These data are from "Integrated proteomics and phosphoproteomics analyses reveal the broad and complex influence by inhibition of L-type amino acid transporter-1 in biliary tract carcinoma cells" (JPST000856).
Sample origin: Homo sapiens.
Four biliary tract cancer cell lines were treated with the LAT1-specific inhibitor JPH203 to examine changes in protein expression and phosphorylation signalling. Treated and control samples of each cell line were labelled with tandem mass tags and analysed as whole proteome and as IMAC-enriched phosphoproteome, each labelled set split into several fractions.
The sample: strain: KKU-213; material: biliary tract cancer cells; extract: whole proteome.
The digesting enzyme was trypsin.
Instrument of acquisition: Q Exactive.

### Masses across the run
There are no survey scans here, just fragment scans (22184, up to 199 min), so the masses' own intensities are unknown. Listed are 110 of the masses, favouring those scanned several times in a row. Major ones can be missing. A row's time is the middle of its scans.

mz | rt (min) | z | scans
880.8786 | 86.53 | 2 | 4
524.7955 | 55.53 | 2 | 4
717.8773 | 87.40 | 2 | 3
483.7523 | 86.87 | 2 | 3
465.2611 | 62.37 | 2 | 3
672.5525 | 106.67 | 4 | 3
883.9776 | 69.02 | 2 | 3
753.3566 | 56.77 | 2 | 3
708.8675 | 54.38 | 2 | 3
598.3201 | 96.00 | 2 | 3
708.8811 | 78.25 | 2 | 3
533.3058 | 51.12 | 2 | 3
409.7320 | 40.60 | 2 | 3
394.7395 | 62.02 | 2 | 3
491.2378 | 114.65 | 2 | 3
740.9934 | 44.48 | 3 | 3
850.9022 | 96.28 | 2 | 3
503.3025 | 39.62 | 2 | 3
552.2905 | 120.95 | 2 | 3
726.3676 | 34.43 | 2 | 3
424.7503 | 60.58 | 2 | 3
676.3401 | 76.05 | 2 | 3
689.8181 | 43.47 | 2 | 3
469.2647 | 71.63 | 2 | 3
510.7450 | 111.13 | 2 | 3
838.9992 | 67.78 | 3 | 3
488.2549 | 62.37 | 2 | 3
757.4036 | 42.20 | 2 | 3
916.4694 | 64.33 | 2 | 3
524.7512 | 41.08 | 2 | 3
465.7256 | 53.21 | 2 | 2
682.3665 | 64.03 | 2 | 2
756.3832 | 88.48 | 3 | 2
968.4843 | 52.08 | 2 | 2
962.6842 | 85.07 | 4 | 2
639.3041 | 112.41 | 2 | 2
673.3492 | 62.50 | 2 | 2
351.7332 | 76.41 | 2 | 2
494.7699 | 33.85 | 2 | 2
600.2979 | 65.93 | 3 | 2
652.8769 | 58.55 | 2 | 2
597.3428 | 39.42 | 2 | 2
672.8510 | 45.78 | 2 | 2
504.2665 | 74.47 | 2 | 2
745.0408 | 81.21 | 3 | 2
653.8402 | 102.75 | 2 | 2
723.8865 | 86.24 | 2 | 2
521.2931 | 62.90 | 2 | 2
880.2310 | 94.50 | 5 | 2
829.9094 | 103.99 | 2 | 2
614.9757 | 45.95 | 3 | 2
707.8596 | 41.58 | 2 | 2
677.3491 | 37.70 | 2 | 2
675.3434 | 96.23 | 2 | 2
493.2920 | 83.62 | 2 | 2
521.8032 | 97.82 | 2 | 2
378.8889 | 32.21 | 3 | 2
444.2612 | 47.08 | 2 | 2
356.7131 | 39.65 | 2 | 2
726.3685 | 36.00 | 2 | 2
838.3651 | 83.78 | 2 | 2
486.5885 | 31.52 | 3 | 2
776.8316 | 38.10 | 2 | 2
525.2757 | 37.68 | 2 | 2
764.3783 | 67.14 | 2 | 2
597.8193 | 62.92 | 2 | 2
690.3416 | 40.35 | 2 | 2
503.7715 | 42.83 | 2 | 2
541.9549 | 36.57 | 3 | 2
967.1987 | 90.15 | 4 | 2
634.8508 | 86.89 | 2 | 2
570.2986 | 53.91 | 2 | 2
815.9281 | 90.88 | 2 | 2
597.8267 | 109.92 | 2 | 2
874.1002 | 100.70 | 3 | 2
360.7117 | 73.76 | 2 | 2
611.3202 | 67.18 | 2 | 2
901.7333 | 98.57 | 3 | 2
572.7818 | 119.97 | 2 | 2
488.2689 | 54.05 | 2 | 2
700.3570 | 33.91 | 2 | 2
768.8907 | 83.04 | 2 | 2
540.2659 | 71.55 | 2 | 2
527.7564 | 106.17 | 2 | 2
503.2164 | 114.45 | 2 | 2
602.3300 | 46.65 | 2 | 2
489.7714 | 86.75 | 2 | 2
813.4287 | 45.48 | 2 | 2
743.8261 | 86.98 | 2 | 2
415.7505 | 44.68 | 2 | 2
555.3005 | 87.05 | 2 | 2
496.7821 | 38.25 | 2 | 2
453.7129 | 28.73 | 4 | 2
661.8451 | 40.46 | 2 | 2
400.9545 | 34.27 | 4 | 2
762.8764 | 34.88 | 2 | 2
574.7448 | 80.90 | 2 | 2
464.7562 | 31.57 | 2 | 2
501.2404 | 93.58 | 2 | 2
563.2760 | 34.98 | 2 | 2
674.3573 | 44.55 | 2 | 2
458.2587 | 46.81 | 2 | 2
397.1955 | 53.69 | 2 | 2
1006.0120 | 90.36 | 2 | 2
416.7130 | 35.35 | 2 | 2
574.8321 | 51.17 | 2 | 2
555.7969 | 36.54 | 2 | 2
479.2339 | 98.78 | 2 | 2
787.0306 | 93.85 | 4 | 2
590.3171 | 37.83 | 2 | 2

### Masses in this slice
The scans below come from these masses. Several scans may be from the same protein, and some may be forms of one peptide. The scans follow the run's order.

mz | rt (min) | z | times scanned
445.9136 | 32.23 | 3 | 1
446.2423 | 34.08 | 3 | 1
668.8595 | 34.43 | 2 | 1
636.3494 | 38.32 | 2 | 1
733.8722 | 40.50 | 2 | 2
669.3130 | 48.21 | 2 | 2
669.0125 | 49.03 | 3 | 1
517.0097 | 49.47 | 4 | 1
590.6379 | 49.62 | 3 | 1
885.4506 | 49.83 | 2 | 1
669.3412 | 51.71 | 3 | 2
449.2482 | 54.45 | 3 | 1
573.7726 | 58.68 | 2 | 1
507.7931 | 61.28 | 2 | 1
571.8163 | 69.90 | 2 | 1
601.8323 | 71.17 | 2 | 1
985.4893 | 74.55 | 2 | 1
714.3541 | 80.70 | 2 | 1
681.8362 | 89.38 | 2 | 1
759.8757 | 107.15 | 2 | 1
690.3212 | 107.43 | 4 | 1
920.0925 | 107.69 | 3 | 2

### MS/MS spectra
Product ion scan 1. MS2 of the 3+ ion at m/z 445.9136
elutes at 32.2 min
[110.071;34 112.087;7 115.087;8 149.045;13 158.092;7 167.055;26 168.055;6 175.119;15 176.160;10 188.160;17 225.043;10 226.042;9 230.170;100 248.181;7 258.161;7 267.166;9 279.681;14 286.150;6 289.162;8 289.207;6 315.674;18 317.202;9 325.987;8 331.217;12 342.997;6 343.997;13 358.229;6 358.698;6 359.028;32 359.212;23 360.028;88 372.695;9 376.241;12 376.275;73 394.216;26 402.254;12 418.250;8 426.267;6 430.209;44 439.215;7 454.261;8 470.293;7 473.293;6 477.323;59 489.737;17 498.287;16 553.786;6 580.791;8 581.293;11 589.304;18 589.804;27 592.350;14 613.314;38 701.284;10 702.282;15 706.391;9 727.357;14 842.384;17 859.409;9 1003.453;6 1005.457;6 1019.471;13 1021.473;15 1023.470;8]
Peaks accounted for: 112.087 = immonium R-NH3, 230.170 = tag ion, 258.161 = b2^2+, 315.674 = b3^2+, 331.217 = a1, 359.212 = b1, 372.695 = b4^2+, 376.275 = y1, 430.209 = b5^2+, 477.323 = y2, 498.287 = b2-NH3, 592.350 = y3, 613.314 = b3-NH3, 706.391 = y4, 727.357 = b4-NH3, 842.384 = b5-NH3, 859.409 = b5
Proposed peptide: [+229.1629]-ERDNDTK[+229.1629], confident
From: Mediator of DNA damage checkpoint protein 1 (MDC1, Q14676)

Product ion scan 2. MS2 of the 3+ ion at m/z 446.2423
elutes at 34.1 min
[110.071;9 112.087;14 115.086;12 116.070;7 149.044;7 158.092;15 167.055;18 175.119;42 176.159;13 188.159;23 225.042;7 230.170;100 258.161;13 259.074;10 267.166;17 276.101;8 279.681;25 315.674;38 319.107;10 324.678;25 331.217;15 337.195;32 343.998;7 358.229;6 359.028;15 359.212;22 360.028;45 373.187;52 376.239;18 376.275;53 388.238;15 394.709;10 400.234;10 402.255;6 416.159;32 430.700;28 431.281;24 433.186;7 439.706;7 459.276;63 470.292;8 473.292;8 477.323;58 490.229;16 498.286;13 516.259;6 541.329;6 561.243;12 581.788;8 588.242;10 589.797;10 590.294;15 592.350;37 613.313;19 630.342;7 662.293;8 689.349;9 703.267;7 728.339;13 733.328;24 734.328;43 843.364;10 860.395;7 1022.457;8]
Against scan 1, the neutral mass is about 0.99 Da heavier. Recurring here: scan 1's b1, b2^2+, b3^2+, y1, y2 and y3. Moved by the same mass, divided by the ion's charge: that scan's b4^2+ to 373.187, b5 to 860.395, b5^2+ to 430.700.
Peaks accounted for: 112.087 = immonium R-NH3, 230.170 = tag ion, 258.161 = b2^2+, 315.674 = b3^2+, 331.217 = a1, 359.212 = b1, 373.187 = b4^2+, 376.275 = y1, 430.700 = b5^2+, 477.323 = y2, 498.286 = b2-NH3, 592.350 = y3, 613.313 = b3-NH3, 630.342 = b3, 728.339 = b4-NH3, 843.364 = b5-NH3, 860.395 = b5
Proposed peptide: [+229.1629]-ERDN[+0.9840]DTK[+229.1629], confident
From: Mediator of DNA damage checkpoint protein 1 (MDC1, Q14676)

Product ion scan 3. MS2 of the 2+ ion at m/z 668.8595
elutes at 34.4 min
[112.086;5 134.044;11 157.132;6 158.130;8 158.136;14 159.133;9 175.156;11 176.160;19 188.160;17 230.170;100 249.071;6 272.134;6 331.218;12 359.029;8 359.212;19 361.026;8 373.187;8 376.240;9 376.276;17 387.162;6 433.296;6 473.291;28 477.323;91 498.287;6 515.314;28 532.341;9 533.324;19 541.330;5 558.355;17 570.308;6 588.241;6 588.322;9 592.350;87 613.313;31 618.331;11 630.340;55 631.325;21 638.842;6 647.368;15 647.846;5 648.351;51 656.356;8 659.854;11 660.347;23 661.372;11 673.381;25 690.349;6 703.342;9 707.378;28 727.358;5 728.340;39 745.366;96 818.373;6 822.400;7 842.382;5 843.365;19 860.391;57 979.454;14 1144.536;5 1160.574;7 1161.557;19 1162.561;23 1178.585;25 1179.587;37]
Same neutral mass as scan 2, at another charge and at about the same time. The peaks in common include scan 2's b1, b3, b4^2+, b5, y1, y2 and y3.
Peaks accounted for: 112.086 = immonium R-NH3, 230.170 = tag ion, 272.134 = int(RD), 331.218 = a1, 359.212 = b1, 373.187 = b4^2+, 376.276 = y1, 387.162 = int(RDN[+0.9840]), 477.323 = y2, 498.287 = b2-NH3, 515.314 = b2, 592.350 = y3, 613.313 = b3-NH3, 630.340 = b3, 659.854 = precursor-H2O^2+, 660.347 = precursor-NH3^2+, 690.349 = y4-NH3, 707.378 = y4, 727.358 = b4-H2O, 728.340 = b4-NH3, 745.366 = b4, 822.400 = y5, 842.382 = b5-H2O, 843.365 = b5-NH3, 860.391 = b5
Proposed peptide: [+229.1629]-ERDN[+0.9840]DTK[+229.1629], confident
From: Mediator of DNA damage checkpoint protein 1 (MDC1, Q14676)

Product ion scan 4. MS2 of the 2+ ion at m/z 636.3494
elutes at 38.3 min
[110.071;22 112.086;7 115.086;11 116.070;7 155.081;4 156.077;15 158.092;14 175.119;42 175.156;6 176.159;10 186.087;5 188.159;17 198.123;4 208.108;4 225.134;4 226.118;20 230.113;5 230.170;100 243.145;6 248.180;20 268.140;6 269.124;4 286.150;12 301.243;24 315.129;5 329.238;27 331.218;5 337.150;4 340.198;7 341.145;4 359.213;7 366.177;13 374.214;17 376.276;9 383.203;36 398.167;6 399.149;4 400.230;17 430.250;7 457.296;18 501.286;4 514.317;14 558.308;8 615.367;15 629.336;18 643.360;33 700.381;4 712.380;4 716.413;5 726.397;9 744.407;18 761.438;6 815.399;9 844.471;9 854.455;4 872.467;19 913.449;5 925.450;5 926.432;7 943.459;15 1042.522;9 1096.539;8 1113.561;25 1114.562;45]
Peaks accounted for: 112.086 = immonium R-NH3, 158.092 = y1-NH3, 175.119 = y1, 230.170 = tag ion, 286.150 = y2-NH3, 301.243 = a1, 315.129 = int(QGE), 329.238 = b1, 383.203 = y3-NH3, 400.230 = y3, 457.296 = b2, 514.317 = b3, 615.367 = a4, 629.336 = y5, 643.360 = b4, 716.413 = a5, 726.397 = b5-H2O, 744.407 = b5, 815.399 = y7, 844.471 = a6, 854.455 = b6-H2O, 872.467 = b6, 925.450 = y8-H2O, 926.432 = y8-NH3, 943.459 = y8
Proposed peptide: [+229.1629]-VQGETQPQR, confident
From: Mediator of DNA damage checkpoint protein 1 (MDC1, Q14676)

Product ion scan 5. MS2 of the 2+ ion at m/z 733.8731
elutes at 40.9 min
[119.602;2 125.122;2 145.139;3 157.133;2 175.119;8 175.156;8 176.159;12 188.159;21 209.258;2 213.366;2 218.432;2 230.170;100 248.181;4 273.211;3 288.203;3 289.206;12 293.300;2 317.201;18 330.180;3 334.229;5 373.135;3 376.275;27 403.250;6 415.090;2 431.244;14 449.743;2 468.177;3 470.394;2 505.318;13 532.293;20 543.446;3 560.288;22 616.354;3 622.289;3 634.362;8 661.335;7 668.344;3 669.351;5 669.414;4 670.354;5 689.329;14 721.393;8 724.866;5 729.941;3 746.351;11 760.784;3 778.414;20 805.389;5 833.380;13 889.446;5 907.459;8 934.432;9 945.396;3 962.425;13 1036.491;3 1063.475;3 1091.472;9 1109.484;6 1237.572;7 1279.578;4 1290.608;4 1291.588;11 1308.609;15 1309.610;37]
Peaks accounted for: 230.170 = tag ion, 289.206 = a1, 317.201 = b1, 373.135 = int(NEE), 376.275 = y1, 403.250 = a2, 431.244 = b2, 505.318 = y2, 532.293 = a3, 560.288 = b3, 616.354 = y3-H2O, 634.362 = y3, 661.335 = a4, 689.329 = b4, 721.393 = y4, 724.866 = precursor-H2O^2+, 746.351 = b5, 778.414 = y5, 805.389 = a6, 833.380 = b6, 889.446 = y6-H2O, 907.459 = y6, 934.432 = a7, 945.396 = b7-NH3, 962.425 = b7, 1036.491 = y7, 1063.475 = a8, 1091.472 = b8
Proposed peptide: [+229.1629]-SNEEGSEEK[+229.1629], confident
From: 14-3-3 protein sigma (SFN, P31947)

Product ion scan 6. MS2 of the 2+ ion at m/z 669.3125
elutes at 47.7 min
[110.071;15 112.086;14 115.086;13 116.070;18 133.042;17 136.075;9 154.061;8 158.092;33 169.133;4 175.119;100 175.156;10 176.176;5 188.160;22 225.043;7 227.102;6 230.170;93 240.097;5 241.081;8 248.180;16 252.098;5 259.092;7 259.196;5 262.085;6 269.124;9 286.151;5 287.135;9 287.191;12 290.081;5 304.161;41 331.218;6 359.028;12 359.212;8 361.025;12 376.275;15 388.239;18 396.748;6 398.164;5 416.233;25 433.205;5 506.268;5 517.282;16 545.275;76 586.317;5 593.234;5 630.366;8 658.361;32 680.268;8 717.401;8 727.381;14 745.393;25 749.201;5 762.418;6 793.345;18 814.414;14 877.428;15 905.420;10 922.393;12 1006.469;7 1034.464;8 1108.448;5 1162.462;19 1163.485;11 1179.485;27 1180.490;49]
Peaks accounted for: 112.086 = immonium R-NH3, 133.042 = immonium C(cam), 158.092 = y1-NH3, 175.119 = y1, 230.170 = tag ion, 241.081 = int(EE-H2O), 259.092 = int(EE), 259.196 = a1, 262.085 = int(C[+57.0215]E-CO), 286.151 = y2-H2O, 287.135 = y2-NH3, 287.191 = b1, 290.081 = int(C[+57.0215]E), 304.161 = y2, 388.239 = a2, 416.233 = b2, 433.205 = y3, 517.282 = a3, 545.275 = b3, 593.234 = y4, 630.366 = a4, 658.361 = b4, 680.268 = y5, 717.401 = a5, 727.381 = b5-H2O, 745.393 = b5, 793.345 = y6, 877.428 = a6, 905.420 = b6, 922.393 = y7, 1006.469 = a7, 1034.464 = b7
Proposed peptide: [+229.1629]-GEELSC[+57.0215]EER, confident
From: 14-3-3 protein sigma (SFN, P31947)

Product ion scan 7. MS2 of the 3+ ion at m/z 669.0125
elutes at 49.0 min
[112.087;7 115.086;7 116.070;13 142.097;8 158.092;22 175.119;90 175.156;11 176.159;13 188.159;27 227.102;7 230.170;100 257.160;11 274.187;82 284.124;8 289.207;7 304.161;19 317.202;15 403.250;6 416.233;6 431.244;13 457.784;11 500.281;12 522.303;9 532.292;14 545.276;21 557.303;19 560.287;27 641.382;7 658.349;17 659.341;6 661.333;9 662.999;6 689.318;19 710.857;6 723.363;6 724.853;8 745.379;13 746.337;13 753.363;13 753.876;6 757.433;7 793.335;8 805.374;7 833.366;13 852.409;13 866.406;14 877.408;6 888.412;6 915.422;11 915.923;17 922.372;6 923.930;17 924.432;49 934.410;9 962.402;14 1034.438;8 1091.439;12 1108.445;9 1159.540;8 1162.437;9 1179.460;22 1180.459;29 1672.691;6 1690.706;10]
Relative to scan 5, this peptide measures about 538.28 Da heavier. The peaks in common include scan 5's b1, b2 and b3.
Peaks accounted for: 112.087 = immonium R-NH3, 158.092 = y1-NH3, 175.119 = y1, 230.170 = tag ion, 257.160 = y2-NH3, 274.187 = y2, 284.124 = int(GPE), 289.207 = a1, 317.202 = b1, 403.250 = a2, 431.244 = b2, 457.784 = y6^2+, 500.281 = y4, 522.303 = y7^2+, 532.292 = a3, 557.303 = y5, 560.287 = b3, 641.382 = int(EK[+229.1629]GP)
Proposed peptide: [+229.1629]-SNEEGSEEK[+229.1629]GPEVR, confident
From: 14-3-3 protein sigma (SFN, P31947)

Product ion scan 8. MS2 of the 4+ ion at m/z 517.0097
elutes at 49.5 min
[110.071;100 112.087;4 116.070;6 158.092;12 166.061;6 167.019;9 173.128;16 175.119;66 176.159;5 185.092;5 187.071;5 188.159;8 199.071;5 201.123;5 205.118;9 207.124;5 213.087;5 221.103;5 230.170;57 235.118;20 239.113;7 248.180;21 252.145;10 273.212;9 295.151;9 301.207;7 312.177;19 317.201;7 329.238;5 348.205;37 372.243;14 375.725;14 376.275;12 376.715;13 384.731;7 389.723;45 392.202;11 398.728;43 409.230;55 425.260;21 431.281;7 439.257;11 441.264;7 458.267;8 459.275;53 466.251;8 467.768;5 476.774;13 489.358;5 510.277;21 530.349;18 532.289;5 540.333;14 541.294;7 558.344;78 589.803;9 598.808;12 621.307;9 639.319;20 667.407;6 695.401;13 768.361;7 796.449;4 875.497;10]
Peaks accounted for: 110.071 = immonium H, 112.087 = immonium R-NH3, 158.092 = y1-NH3, 173.128 = int(TV-CO), 175.119 = y1, 187.071 = int(GE), 201.123 = int(TV), 205.118 = y3^2+, 207.124 = int(PH-CO), 221.103 = int(HT-H2O), 230.170 = tag ion, 235.118 = int(PH), 239.113 = int(HT), 273.212 = a1, 295.151 = y2-NH3, 301.207 = b1, 312.177 = y2, 348.205 = b5^2+, 372.243 = b2, 389.723 = b6-H2O^2+, 392.202 = y3-NH3, 398.728 = b6^2+, 409.230 = y3, 431.281 = a3, 439.257 = b7-H2O^2+, 441.264 = b3-H2O, 459.275 = b3, 467.768 = b8-H2O^2+, 476.774 = b8^2+, 510.277 = y4, 530.349 = a4, 532.289 = b9-H2O^2+, 540.333 = b4-H2O, 541.294 = b9^2+, 558.344 = b4, 589.803 = b10-H2O^2+, 598.808 = b10^2+, 621.307 = y5-H2O, 639.319 = y5, 667.407 = a5, 695.401 = b5, 768.361 = y6, 796.449 = b6
Proposed peptide: [+229.1629]-AASVHTVGEDTEETPHR, confident
From: Ribonucleases P/MRP protein subunit POP1 (POP1, Q99575)

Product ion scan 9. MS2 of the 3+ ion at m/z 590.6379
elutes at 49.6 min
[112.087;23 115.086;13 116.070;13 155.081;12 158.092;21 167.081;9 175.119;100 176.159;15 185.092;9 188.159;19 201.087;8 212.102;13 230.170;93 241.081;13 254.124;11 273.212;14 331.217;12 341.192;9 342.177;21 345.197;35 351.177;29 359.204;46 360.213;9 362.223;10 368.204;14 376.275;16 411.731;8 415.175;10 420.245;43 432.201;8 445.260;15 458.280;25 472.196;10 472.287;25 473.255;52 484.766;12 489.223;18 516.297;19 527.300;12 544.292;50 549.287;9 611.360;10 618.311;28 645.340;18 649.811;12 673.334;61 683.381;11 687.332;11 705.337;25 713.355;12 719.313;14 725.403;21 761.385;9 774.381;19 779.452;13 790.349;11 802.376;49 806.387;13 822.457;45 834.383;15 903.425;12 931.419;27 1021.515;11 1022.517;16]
Peaks accounted for: 112.087 = immonium R-NH3, 158.092 = y1-NH3, 167.081 = int(PS-H2O), 175.119 = y1, 185.092 = int(PS), 201.087 = int(AE), 212.102 = int(PN), 230.170 = tag ion, 341.192 = y3-H2O, 342.177 = y3-NH3, 345.197 = b1, 359.204 = y3, 368.204 = int(PNR), 411.731 = y7-NH3^2+, 420.245 = y7^2+, 445.260 = a2, 472.287 = y4, 473.255 = b2, 484.766 = y8^2+, 516.297 = a3, 544.292 = b3, 549.287 = y9^2+, 611.360 = y5-NH3, 645.340 = a4, 649.811 = b9^2+, 673.334 = b4, 713.355 = y12^2+, 725.403 = y6-NH3, 774.381 = a5, 802.376 = b5, 822.457 = y7-NH3, 903.425 = a6, 931.419 = b6
Proposed peptide: [+229.1629]-DQAEEEPNRIPSR, confident
From: Mediator of DNA damage checkpoint protein 1 (MDC1, Q14676)

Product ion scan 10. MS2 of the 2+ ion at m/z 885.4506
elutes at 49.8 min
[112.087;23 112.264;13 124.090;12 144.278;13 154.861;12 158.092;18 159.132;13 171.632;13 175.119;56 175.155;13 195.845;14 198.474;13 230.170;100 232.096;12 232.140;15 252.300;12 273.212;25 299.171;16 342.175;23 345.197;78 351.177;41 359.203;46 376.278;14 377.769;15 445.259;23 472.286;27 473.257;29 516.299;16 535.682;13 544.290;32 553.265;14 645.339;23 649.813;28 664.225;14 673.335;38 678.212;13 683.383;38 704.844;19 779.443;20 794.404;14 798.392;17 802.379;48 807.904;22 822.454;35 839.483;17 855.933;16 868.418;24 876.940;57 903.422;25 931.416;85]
The same neutral mass as scan 9, at another charge and at about the same time. Recurring here: that scan's b3, b4, b5, b6, b9^2+, y1, y3 and y4.
Peaks accounted for: 112.087 = immonium R-NH3, 158.092 = y1-NH3, 175.119 = y1, 230.170 = tag ion, 342.175 = y3-NH3, 345.197 = b1, 359.203 = y3, 445.259 = a2, 472.286 = y4, 473.257 = b2, 516.299 = a3, 544.290 = b3, 645.339 = a4, 649.813 = b9^2+, 673.335 = b4, 704.844 = y12-NH3^2+, 798.392 = b12^2+, 802.379 = b5, 822.454 = y7-NH3, 839.483 = y7, 876.940 = precursor-NH3^2+, 903.422 = a6, 931.416 = b6
Proposed peptide: [+229.1629]-DQAEEEPNRIPSR, confident
From: Mediator of DNA damage checkpoint protein 1 (MDC1, Q14676)

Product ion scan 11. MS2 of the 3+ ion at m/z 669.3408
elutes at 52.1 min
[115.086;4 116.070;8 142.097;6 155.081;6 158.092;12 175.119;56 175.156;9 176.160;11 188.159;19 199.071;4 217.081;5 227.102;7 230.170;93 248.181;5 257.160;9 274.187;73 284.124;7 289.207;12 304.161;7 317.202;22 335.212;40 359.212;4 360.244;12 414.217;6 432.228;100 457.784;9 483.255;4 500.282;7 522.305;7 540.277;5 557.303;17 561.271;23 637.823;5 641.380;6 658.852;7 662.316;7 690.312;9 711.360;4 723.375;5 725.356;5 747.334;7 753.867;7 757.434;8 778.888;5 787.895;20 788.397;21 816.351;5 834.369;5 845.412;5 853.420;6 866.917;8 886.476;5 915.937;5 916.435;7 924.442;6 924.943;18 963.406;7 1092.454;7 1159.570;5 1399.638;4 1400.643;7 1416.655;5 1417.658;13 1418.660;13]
Against scan 7, this peptide measures about 0.98 Da heavier. Recurring here: scan 7's b1, y1, y2, y4, y5, y6^2+ and y7^2+. Moved by the same mass: scan 7's b2 to 432.228, b3 to 561.271.
Peaks accounted for: 155.081 = int(GP), 158.092 = y1-NH3, 175.119 = y1, 199.071 = int(SE-H2O), 217.081 = int(SE), 227.102 = int(PE), 230.170 = tag ion, 257.160 = y2-NH3, 274.187 = y2, 284.124 = int(GPE), 289.207 = a1, 317.202 = b1, 414.217 = b2-H2O, 432.228 = b2, 457.784 = y6^2+, 483.255 = y4-NH3, 500.282 = y4, 522.305 = y7^2+, 540.277 = y5-NH3, 557.303 = y5, 561.271 = b3, 641.380 = int(EK[+229.1629]GP), 658.852 = y10^2+, 662.316 = a4, 690.312 = b4, 723.375 = y11^2+, 725.356 = b9^2+, 747.334 = b5, 753.867 = b10^2+, 778.888 = y12-H2O^2+, 787.895 = y12^2+, 788.397 = y12^2+ 13C, 816.351 = b6-H2O, 834.369 = b6, 845.412 = y13^2+, 866.917 = b12^2+, 963.406 = b7, 1092.454 = b8
Proposed peptide: [+229.1629]-SN[+0.9840]EEGSEEK[+229.1629]GPEVR, confident
From: 14-3-3 protein sigma (SFN, P31947)

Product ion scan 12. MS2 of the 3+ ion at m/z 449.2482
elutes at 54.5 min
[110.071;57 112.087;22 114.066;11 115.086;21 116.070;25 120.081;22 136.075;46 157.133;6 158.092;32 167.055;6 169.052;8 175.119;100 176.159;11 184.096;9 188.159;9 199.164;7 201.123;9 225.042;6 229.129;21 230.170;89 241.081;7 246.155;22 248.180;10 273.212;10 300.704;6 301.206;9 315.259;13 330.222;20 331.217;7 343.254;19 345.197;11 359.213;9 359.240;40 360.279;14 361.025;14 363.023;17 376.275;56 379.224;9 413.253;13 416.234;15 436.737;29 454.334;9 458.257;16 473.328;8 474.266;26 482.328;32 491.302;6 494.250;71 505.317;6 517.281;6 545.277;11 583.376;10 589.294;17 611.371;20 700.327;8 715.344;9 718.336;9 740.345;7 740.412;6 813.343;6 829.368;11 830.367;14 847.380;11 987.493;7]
Peaks accounted for: 112.087 = immonium R-NH3, 158.092 = y1-NH3, 175.119 = y1, 229.129 = y2-NH3, 230.170 = tag ion, 246.155 = y2, 315.259 = a1, 343.254 = b1, 359.240 = y3, 379.224 = b4^2+, 436.737 = b5^2+, 474.266 = y4, 482.328 = b2-NH3, 494.250 = b6^2+, 589.294 = y5, 611.371 = b3-NH3, 700.327 = y6-H2O, 718.336 = y6, 740.412 = b4-NH3, 829.368 = y7-H2O, 847.380 = y7, 987.493 = b6
Proposed peptide: [+229.1629]-LREEN[+0.9840]DIAR, confident
From: Centrosomal protein of 55 kDa (CEP55, Q53EZ4)

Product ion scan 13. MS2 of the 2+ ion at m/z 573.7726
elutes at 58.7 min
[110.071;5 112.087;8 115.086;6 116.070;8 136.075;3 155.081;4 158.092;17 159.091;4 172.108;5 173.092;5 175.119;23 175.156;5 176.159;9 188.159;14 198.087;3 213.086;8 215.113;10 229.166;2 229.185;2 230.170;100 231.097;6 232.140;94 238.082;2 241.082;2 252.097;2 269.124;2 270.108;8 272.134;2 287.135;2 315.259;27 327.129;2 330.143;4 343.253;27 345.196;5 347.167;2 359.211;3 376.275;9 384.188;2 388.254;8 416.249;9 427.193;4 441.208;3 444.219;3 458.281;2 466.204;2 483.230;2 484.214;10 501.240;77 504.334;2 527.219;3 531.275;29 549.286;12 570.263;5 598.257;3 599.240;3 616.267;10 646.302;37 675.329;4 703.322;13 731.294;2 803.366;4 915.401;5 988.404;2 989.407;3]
Peaks accounted for: 112.087 = immonium R-NH3, 155.081 = int(GP), 158.092 = y1-NH3, 159.091 = immonium W, 175.119 = y1, 213.086 = int(PD), 215.113 = y2-NH3, 230.170 = tag ion, 232.140 = y2, 270.108 = int(N[+0.9840]GP), 327.129 = int(GPDG), 330.143 = y3-NH3, 347.167 = y3, 388.254 = a1, 416.249 = b1, 427.193 = y4-NH3, 444.219 = y4, 483.230 = y5-H2O, 484.214 = y5-NH3, 501.240 = y5, 531.275 = b2, 598.257 = y6-H2O, 599.240 = y6-NH3, 616.267 = y6, 646.302 = b3, 675.329 = a4, 703.322 = b4, 731.294 = y7, 915.401 = b6
Proposed peptide: [+229.1629]-WDN[+0.9840]GPDGR, confident
From: Tubulin--tyrosine ligase-like protein 12 (TTLL12, Q14166)

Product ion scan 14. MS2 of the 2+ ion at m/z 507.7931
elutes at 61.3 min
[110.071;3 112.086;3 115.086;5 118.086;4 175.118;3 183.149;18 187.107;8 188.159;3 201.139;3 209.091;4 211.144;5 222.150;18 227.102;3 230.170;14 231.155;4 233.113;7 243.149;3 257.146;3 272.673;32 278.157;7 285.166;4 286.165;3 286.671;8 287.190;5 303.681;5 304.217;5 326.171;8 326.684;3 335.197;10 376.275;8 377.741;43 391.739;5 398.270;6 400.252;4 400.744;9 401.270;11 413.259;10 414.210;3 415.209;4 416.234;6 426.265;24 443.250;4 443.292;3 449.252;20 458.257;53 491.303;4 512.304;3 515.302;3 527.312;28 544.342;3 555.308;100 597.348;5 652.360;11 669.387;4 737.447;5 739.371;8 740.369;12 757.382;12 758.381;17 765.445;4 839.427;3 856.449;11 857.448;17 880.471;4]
Peaks accounted for: 112.086 = immonium R-NH3, 118.086 = y1, 230.170 = tag ion, 233.113 = y2, 287.190 = b1, 326.171 = int(PID), 326.684 = b4-NH3^2+, 335.197 = b4^2+, 391.739 = b5^2+, 426.265 = b2-NH3, 443.250 = y4, 443.292 = b2, 449.252 = b6^2+, 544.342 = a3, 555.308 = b3-NH3, 652.360 = b4-NH3, 669.387 = b4, 765.445 = b5-NH3, 880.471 = b6-NH3
Proposed peptide: [+229.1629]-GREPIDV, confident
From: Ragulator complex protein LAMTOR4 (LAMTOR4, Q0VGL1)

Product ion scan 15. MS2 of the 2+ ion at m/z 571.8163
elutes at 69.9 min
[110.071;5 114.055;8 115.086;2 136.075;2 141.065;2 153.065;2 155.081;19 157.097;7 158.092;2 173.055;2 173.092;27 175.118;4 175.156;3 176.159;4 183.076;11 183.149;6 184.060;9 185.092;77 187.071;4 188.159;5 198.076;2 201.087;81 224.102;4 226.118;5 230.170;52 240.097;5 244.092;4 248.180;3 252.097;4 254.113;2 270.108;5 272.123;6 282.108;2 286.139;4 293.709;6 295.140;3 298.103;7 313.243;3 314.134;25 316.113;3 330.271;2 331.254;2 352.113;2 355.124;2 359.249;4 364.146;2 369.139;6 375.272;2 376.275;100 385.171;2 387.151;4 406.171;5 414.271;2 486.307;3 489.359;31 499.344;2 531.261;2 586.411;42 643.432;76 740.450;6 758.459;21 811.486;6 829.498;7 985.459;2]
Peaks accounted for: 114.055 = b1, 155.081 = int(GP), 157.097 = a2, 173.055 = int(DG), 173.092 = int(AE-CO), 183.076 = int(AE-H2O), 185.092 = b2, 187.071 = int(AD), 201.087 = int(AE), 230.170 = tag ion, 244.092 = int(ADG), 254.113 = int(AEA-H2O), 270.108 = int(DGP), 272.123 = int(AEA), 286.139 = a3, 298.103 = int(EAD-H2O), 314.134 = b3, 316.113 = int(EAD), 359.249 = y1-NH3, 376.275 = y1, 385.171 = b4, 387.151 = int(AEAD), 489.359 = y2, 586.411 = y3, 643.432 = y4, 740.450 = y5-H2O, 758.459 = y5, 811.486 = y6-H2O, 829.498 = y6
Proposed peptide: [+42.0106]-AAEADGPLK[+229.1629], confident
From: Mannose-P-dolichol utilization defect 1 protein (MPDU1, O75352)

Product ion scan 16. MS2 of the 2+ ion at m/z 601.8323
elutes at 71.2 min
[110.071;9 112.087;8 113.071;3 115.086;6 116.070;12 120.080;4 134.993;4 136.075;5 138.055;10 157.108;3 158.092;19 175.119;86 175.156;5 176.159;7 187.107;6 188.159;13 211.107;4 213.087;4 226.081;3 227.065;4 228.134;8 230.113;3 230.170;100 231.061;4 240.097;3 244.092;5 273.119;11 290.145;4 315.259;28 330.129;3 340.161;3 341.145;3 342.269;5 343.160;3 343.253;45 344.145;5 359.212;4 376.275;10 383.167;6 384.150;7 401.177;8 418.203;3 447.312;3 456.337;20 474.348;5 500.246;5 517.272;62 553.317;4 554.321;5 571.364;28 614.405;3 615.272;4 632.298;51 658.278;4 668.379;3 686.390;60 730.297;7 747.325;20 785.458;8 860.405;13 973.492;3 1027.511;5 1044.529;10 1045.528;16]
Peaks accounted for: 112.087 = immonium R-NH3, 157.108 = y1-H2O, 158.092 = y1-NH3, 175.119 = y1, 228.134 = int(VQ), 230.170 = tag ion, 231.061 = int(N[+0.9840]D), 244.092 = int(QD), 273.119 = y2-NH3, 290.145 = y2, 315.259 = a1, 330.129 = int(N[+0.9840]DV), 343.160 = int(DVQ), 343.253 = b1, 344.145 = int(LN[+0.9840]D), 401.177 = y3-NH3, 418.203 = y3, 456.337 = b2, 500.246 = y4-NH3, 517.272 = y4, 571.364 = b3, 615.272 = y5-NH3, 632.298 = y5, 668.379 = b4-H2O, 686.390 = b4, 730.297 = y6-NH3, 747.325 = y6, 785.458 = b5, 860.405 = y7
Proposed peptide: [+229.1629]-ILN[+0.9840]DVQDR, confident
From: ATP-dependent RNA helicase DDX39A (DDX39A, O00148) (or a close relative)

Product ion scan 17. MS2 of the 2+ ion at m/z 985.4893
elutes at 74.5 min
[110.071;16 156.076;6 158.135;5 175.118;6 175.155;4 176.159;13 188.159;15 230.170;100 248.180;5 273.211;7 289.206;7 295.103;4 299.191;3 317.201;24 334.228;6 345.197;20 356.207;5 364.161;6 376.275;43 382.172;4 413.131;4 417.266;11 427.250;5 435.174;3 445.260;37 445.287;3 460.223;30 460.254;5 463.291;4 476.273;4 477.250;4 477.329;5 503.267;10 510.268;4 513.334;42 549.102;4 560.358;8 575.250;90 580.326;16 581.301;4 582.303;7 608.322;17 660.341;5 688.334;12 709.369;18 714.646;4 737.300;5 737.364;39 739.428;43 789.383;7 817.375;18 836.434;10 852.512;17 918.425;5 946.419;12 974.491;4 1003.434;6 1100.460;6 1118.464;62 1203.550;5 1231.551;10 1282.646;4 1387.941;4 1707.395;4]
Peaks accounted for: 110.071 = immonium H, 230.170 = tag ion, 317.201 = a1, 345.197 = b1, 364.161 = int(PEH), 376.275 = y1, 460.223 = b2, 513.334 = y2, 575.250 = b3, 660.341 = a4, 688.334 = b4, 739.428 = y4, 789.383 = a5, 817.375 = b5, 852.512 = y5, 918.425 = a6, 946.419 = b6, 1003.434 = b7, 1100.460 = b8-H2O, 1118.464 = b8, 1203.550 = a9, 1231.551 = b9, 1282.646 = y9
Proposed peptide: [+229.1629]-DDDIEEGDLPEHK[+229.1629], confident
From: LRP chaperone MESD (MESD, Q14696)

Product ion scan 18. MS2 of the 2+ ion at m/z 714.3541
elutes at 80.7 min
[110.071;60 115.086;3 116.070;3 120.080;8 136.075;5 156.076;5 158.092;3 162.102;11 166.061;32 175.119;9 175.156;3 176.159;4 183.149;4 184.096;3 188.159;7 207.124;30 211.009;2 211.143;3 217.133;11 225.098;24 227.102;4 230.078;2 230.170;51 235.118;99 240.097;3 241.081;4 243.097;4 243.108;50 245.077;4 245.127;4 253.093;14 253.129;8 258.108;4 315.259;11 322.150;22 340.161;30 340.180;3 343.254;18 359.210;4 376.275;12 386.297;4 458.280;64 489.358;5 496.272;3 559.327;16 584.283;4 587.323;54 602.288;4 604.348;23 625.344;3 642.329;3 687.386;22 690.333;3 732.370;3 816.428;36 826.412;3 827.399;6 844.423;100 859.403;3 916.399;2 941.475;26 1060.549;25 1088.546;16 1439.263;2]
Peaks accounted for: 110.071 = immonium H, 120.080 = immonium F, 207.124 = int(PH-CO), 217.133 = int(PF-CO), 225.098 = y2-H2O, 227.102 = int(EP), 230.170 = tag ion, 235.118 = int(PH), 240.097 = int(EQ-H2O), 243.108 = y2, 245.077 = int(DE), 245.127 = int(PF), 258.108 = int(EQ), 315.259 = a1, 322.150 = y3-H2O, 340.161 = y3, 343.254 = b1, 458.280 = b2, 559.327 = a3, 584.283 = y5, 587.323 = b3, 816.428 = a5, 826.412 = b5-H2O, 827.399 = b5-NH3, 844.423 = b5, 941.475 = b6, 1060.549 = a7, 1088.546 = b7
Proposed peptide: [+229.1629]-LDEQEPFPHS, confident
From: Glutamyl-tRNA(Gln) amidotransferase subunit C, mitochondrial (GATC, O43716)

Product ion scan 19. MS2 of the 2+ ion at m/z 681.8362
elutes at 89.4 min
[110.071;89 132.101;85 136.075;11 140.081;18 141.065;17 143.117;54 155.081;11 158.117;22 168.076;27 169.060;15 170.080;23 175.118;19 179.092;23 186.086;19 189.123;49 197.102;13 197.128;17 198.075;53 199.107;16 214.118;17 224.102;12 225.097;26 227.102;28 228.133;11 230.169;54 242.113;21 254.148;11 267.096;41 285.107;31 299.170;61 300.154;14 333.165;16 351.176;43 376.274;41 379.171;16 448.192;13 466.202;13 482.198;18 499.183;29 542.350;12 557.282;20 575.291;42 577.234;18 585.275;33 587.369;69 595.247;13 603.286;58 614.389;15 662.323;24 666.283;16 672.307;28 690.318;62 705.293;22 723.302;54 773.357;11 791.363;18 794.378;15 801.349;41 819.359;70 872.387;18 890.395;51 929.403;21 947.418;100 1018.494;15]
Peaks accounted for: no ion series assigned
Proposed peptide: not identified

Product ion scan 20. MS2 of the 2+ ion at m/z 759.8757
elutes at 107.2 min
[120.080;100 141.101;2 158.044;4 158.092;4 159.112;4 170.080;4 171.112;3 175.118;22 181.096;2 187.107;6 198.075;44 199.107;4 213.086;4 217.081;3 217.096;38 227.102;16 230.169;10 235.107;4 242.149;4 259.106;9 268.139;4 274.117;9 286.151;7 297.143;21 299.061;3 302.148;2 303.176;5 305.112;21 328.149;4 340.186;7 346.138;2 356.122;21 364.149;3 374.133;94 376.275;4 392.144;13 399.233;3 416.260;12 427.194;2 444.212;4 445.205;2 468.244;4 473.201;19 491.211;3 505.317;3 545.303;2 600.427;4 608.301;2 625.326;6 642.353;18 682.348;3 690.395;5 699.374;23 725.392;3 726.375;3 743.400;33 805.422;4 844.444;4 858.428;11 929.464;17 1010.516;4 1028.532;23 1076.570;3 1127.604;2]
Peaks accounted for: no ion series assigned
Proposed peptide: unknown

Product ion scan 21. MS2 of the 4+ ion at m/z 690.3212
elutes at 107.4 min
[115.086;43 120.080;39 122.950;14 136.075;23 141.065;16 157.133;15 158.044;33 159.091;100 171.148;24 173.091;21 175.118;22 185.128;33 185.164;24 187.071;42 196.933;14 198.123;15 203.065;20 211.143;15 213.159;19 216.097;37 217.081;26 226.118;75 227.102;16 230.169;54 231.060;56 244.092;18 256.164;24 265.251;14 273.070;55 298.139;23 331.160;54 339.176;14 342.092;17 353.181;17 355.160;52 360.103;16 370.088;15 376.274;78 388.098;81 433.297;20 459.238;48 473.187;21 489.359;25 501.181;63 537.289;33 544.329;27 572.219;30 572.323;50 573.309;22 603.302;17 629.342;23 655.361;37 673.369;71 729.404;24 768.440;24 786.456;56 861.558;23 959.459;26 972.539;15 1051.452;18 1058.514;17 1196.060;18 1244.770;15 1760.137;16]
Peaks accounted for: 159.091 = immonium W, 216.097 = y2-H2O, 217.081 = y2-NH3, 230.169 = tag ion, 244.092 = int(EGG), 298.139 = int(EAP), 331.160 = y3, 355.160 = int(PQE), 459.238 = b2, 544.329 = a3, 572.323 = b3, 655.361 = b4-H2O, 673.369 = b4, 768.440 = b5-H2O, 786.456 = b5, 972.539 = b6
Proposed peptide: [+229.1629]-DNLTLWTADNAGEEGGEAPQEPQS, probable
From: 14-3-3 protein sigma (SFN, P31947)

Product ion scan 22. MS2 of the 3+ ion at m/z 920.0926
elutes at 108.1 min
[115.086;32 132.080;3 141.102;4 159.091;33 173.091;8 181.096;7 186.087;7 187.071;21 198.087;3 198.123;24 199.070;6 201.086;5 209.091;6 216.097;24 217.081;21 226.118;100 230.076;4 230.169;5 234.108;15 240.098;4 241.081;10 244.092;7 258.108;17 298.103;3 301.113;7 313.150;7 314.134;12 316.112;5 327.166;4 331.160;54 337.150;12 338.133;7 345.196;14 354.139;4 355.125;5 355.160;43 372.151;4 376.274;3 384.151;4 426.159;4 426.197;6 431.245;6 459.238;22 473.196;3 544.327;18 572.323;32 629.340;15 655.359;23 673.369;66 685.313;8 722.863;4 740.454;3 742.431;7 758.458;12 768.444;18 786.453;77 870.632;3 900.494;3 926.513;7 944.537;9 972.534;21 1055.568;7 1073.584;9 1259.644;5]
Same neutral mass as scan 21, in a different charge state. Recurring here: that scan's b2, b3, b4, b5, b6 and y3.
Peaks accounted for: 159.091 = immonium W, 173.091 = int(TA), 186.087 = int(NA), 187.071 = int(AD), 198.123 = int(PQ-CO), 201.086 = int(EA), 216.097 = y2-H2O, 217.081 = y2-NH3, 226.118 = int(PQ), 230.076 = int(DN), 230.169 = tag ion, 234.108 = y2, 240.098 = int(QE-H2O), 244.092 = int(EGG), 258.108 = int(QE), 298.103 = int(GEE-H2O), 301.113 = int(ADN), 313.150 = y3-H2O, 314.134 = y3-NH3, 316.112 = int(GEE), 331.160 = y3, 337.150 = int(PQE-H2O), 345.196 = b1, 355.160 = int(PQE), 372.151 = int(ADNA), 426.197 = int(EAPQ), 431.245 = a2, 459.238 = b2, 544.327 = a3, 572.323 = b3, 655.359 = b4-H2O, 673.369 = b4, 685.313 = y6, 758.458 = a5, 768.444 = b5-H2O, 786.453 = b5, 944.537 = a6, 972.534 = b6, 1055.568 = b7-H2O, 1073.584 = b7, 1259.644 = b9
Proposed peptide: [+229.1629]-DNLTLWTADNAGEEGGEAPQEPQS, probable
From: 14-3-3 protein sigma (SFN, P31947)

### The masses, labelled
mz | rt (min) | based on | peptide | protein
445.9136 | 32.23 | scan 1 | [+229.1629]-ERDNDTK[+229.1629] | MDC1
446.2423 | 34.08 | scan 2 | [+229.1629]-ERDN[+0.9840]DTK[+229.1629] | MDC1
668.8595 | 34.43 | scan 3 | [+229.1629]-ERDN[+0.9840]DTK[+229.1629] | MDC1
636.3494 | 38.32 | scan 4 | [+229.1629]-VQGETQPQR | MDC1
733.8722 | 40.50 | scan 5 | [+229.1629]-SNEEGSEEK[+229.1629] | SFN
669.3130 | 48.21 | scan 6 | [+229.1629]-GEELSC[+57.0215]EER | SFN
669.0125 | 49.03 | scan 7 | [+229.1629]-SNEEGSEEK[+229.1629]GPEVR | SFN
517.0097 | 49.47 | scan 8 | [+229.1629]-AASVHTVGEDTEETPHR | POP1
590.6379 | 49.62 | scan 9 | [+229.1629]-DQAEEEPNRIPSR | MDC1
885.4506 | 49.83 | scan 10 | [+229.1629]-DQAEEEPNRIPSR | MDC1
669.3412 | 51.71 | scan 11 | [+229.1629]-SN[+0.9840]EEGSEEK[+229.1629]GPEVR | SFN
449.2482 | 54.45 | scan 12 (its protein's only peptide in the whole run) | [+229.1629]-LREEN[+0.9840]DIAR | CEP55 (rests on one peptide)
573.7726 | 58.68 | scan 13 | [+229.1629]-WDN[+0.9840]GPDGR | TTLL12
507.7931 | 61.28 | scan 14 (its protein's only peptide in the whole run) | [+229.1629]-GREPIDV | LAMTOR4 (rests on one peptide)
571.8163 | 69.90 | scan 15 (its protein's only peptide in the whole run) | [+42.0106]-AAEADGPLK[+229.1629] | MPDU1 (rests on one peptide)
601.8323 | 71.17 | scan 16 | [+229.1629]-ILN[+0.9840]DVQDR | DDX39A (or a close relative)
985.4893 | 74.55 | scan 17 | [+229.1629]-DDDIEEGDLPEHK[+229.1629] | MESD
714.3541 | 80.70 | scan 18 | [+229.1629]-LDEQEPFPHS | GATC
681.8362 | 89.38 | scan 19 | not assigned | -
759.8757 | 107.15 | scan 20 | not assigned | -
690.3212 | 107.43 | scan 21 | [+229.1629]-DNLTLWTADNAGEEGGEAPQEPQS | SFN
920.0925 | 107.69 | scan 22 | [+229.1629]-DNLTLWTADNAGEEGGEAPQEPQS | SFN

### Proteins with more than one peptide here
- Scans 1, 2, 3, 4, 9 and 10: 3 peptides of Mediator of DNA damage checkpoint protein 1 (MDC1, Q14676). These scans cover residues 153-161, 267-273 and 1867-1879 of its 2089 residues.
- Scans 5, 6, 7, 11, 21 and 22: 4 peptides of 14-3-3 protein sigma (SFN, P31947). These scans cover residues 33-41, 69-82 and 225-248 of its 248 residues.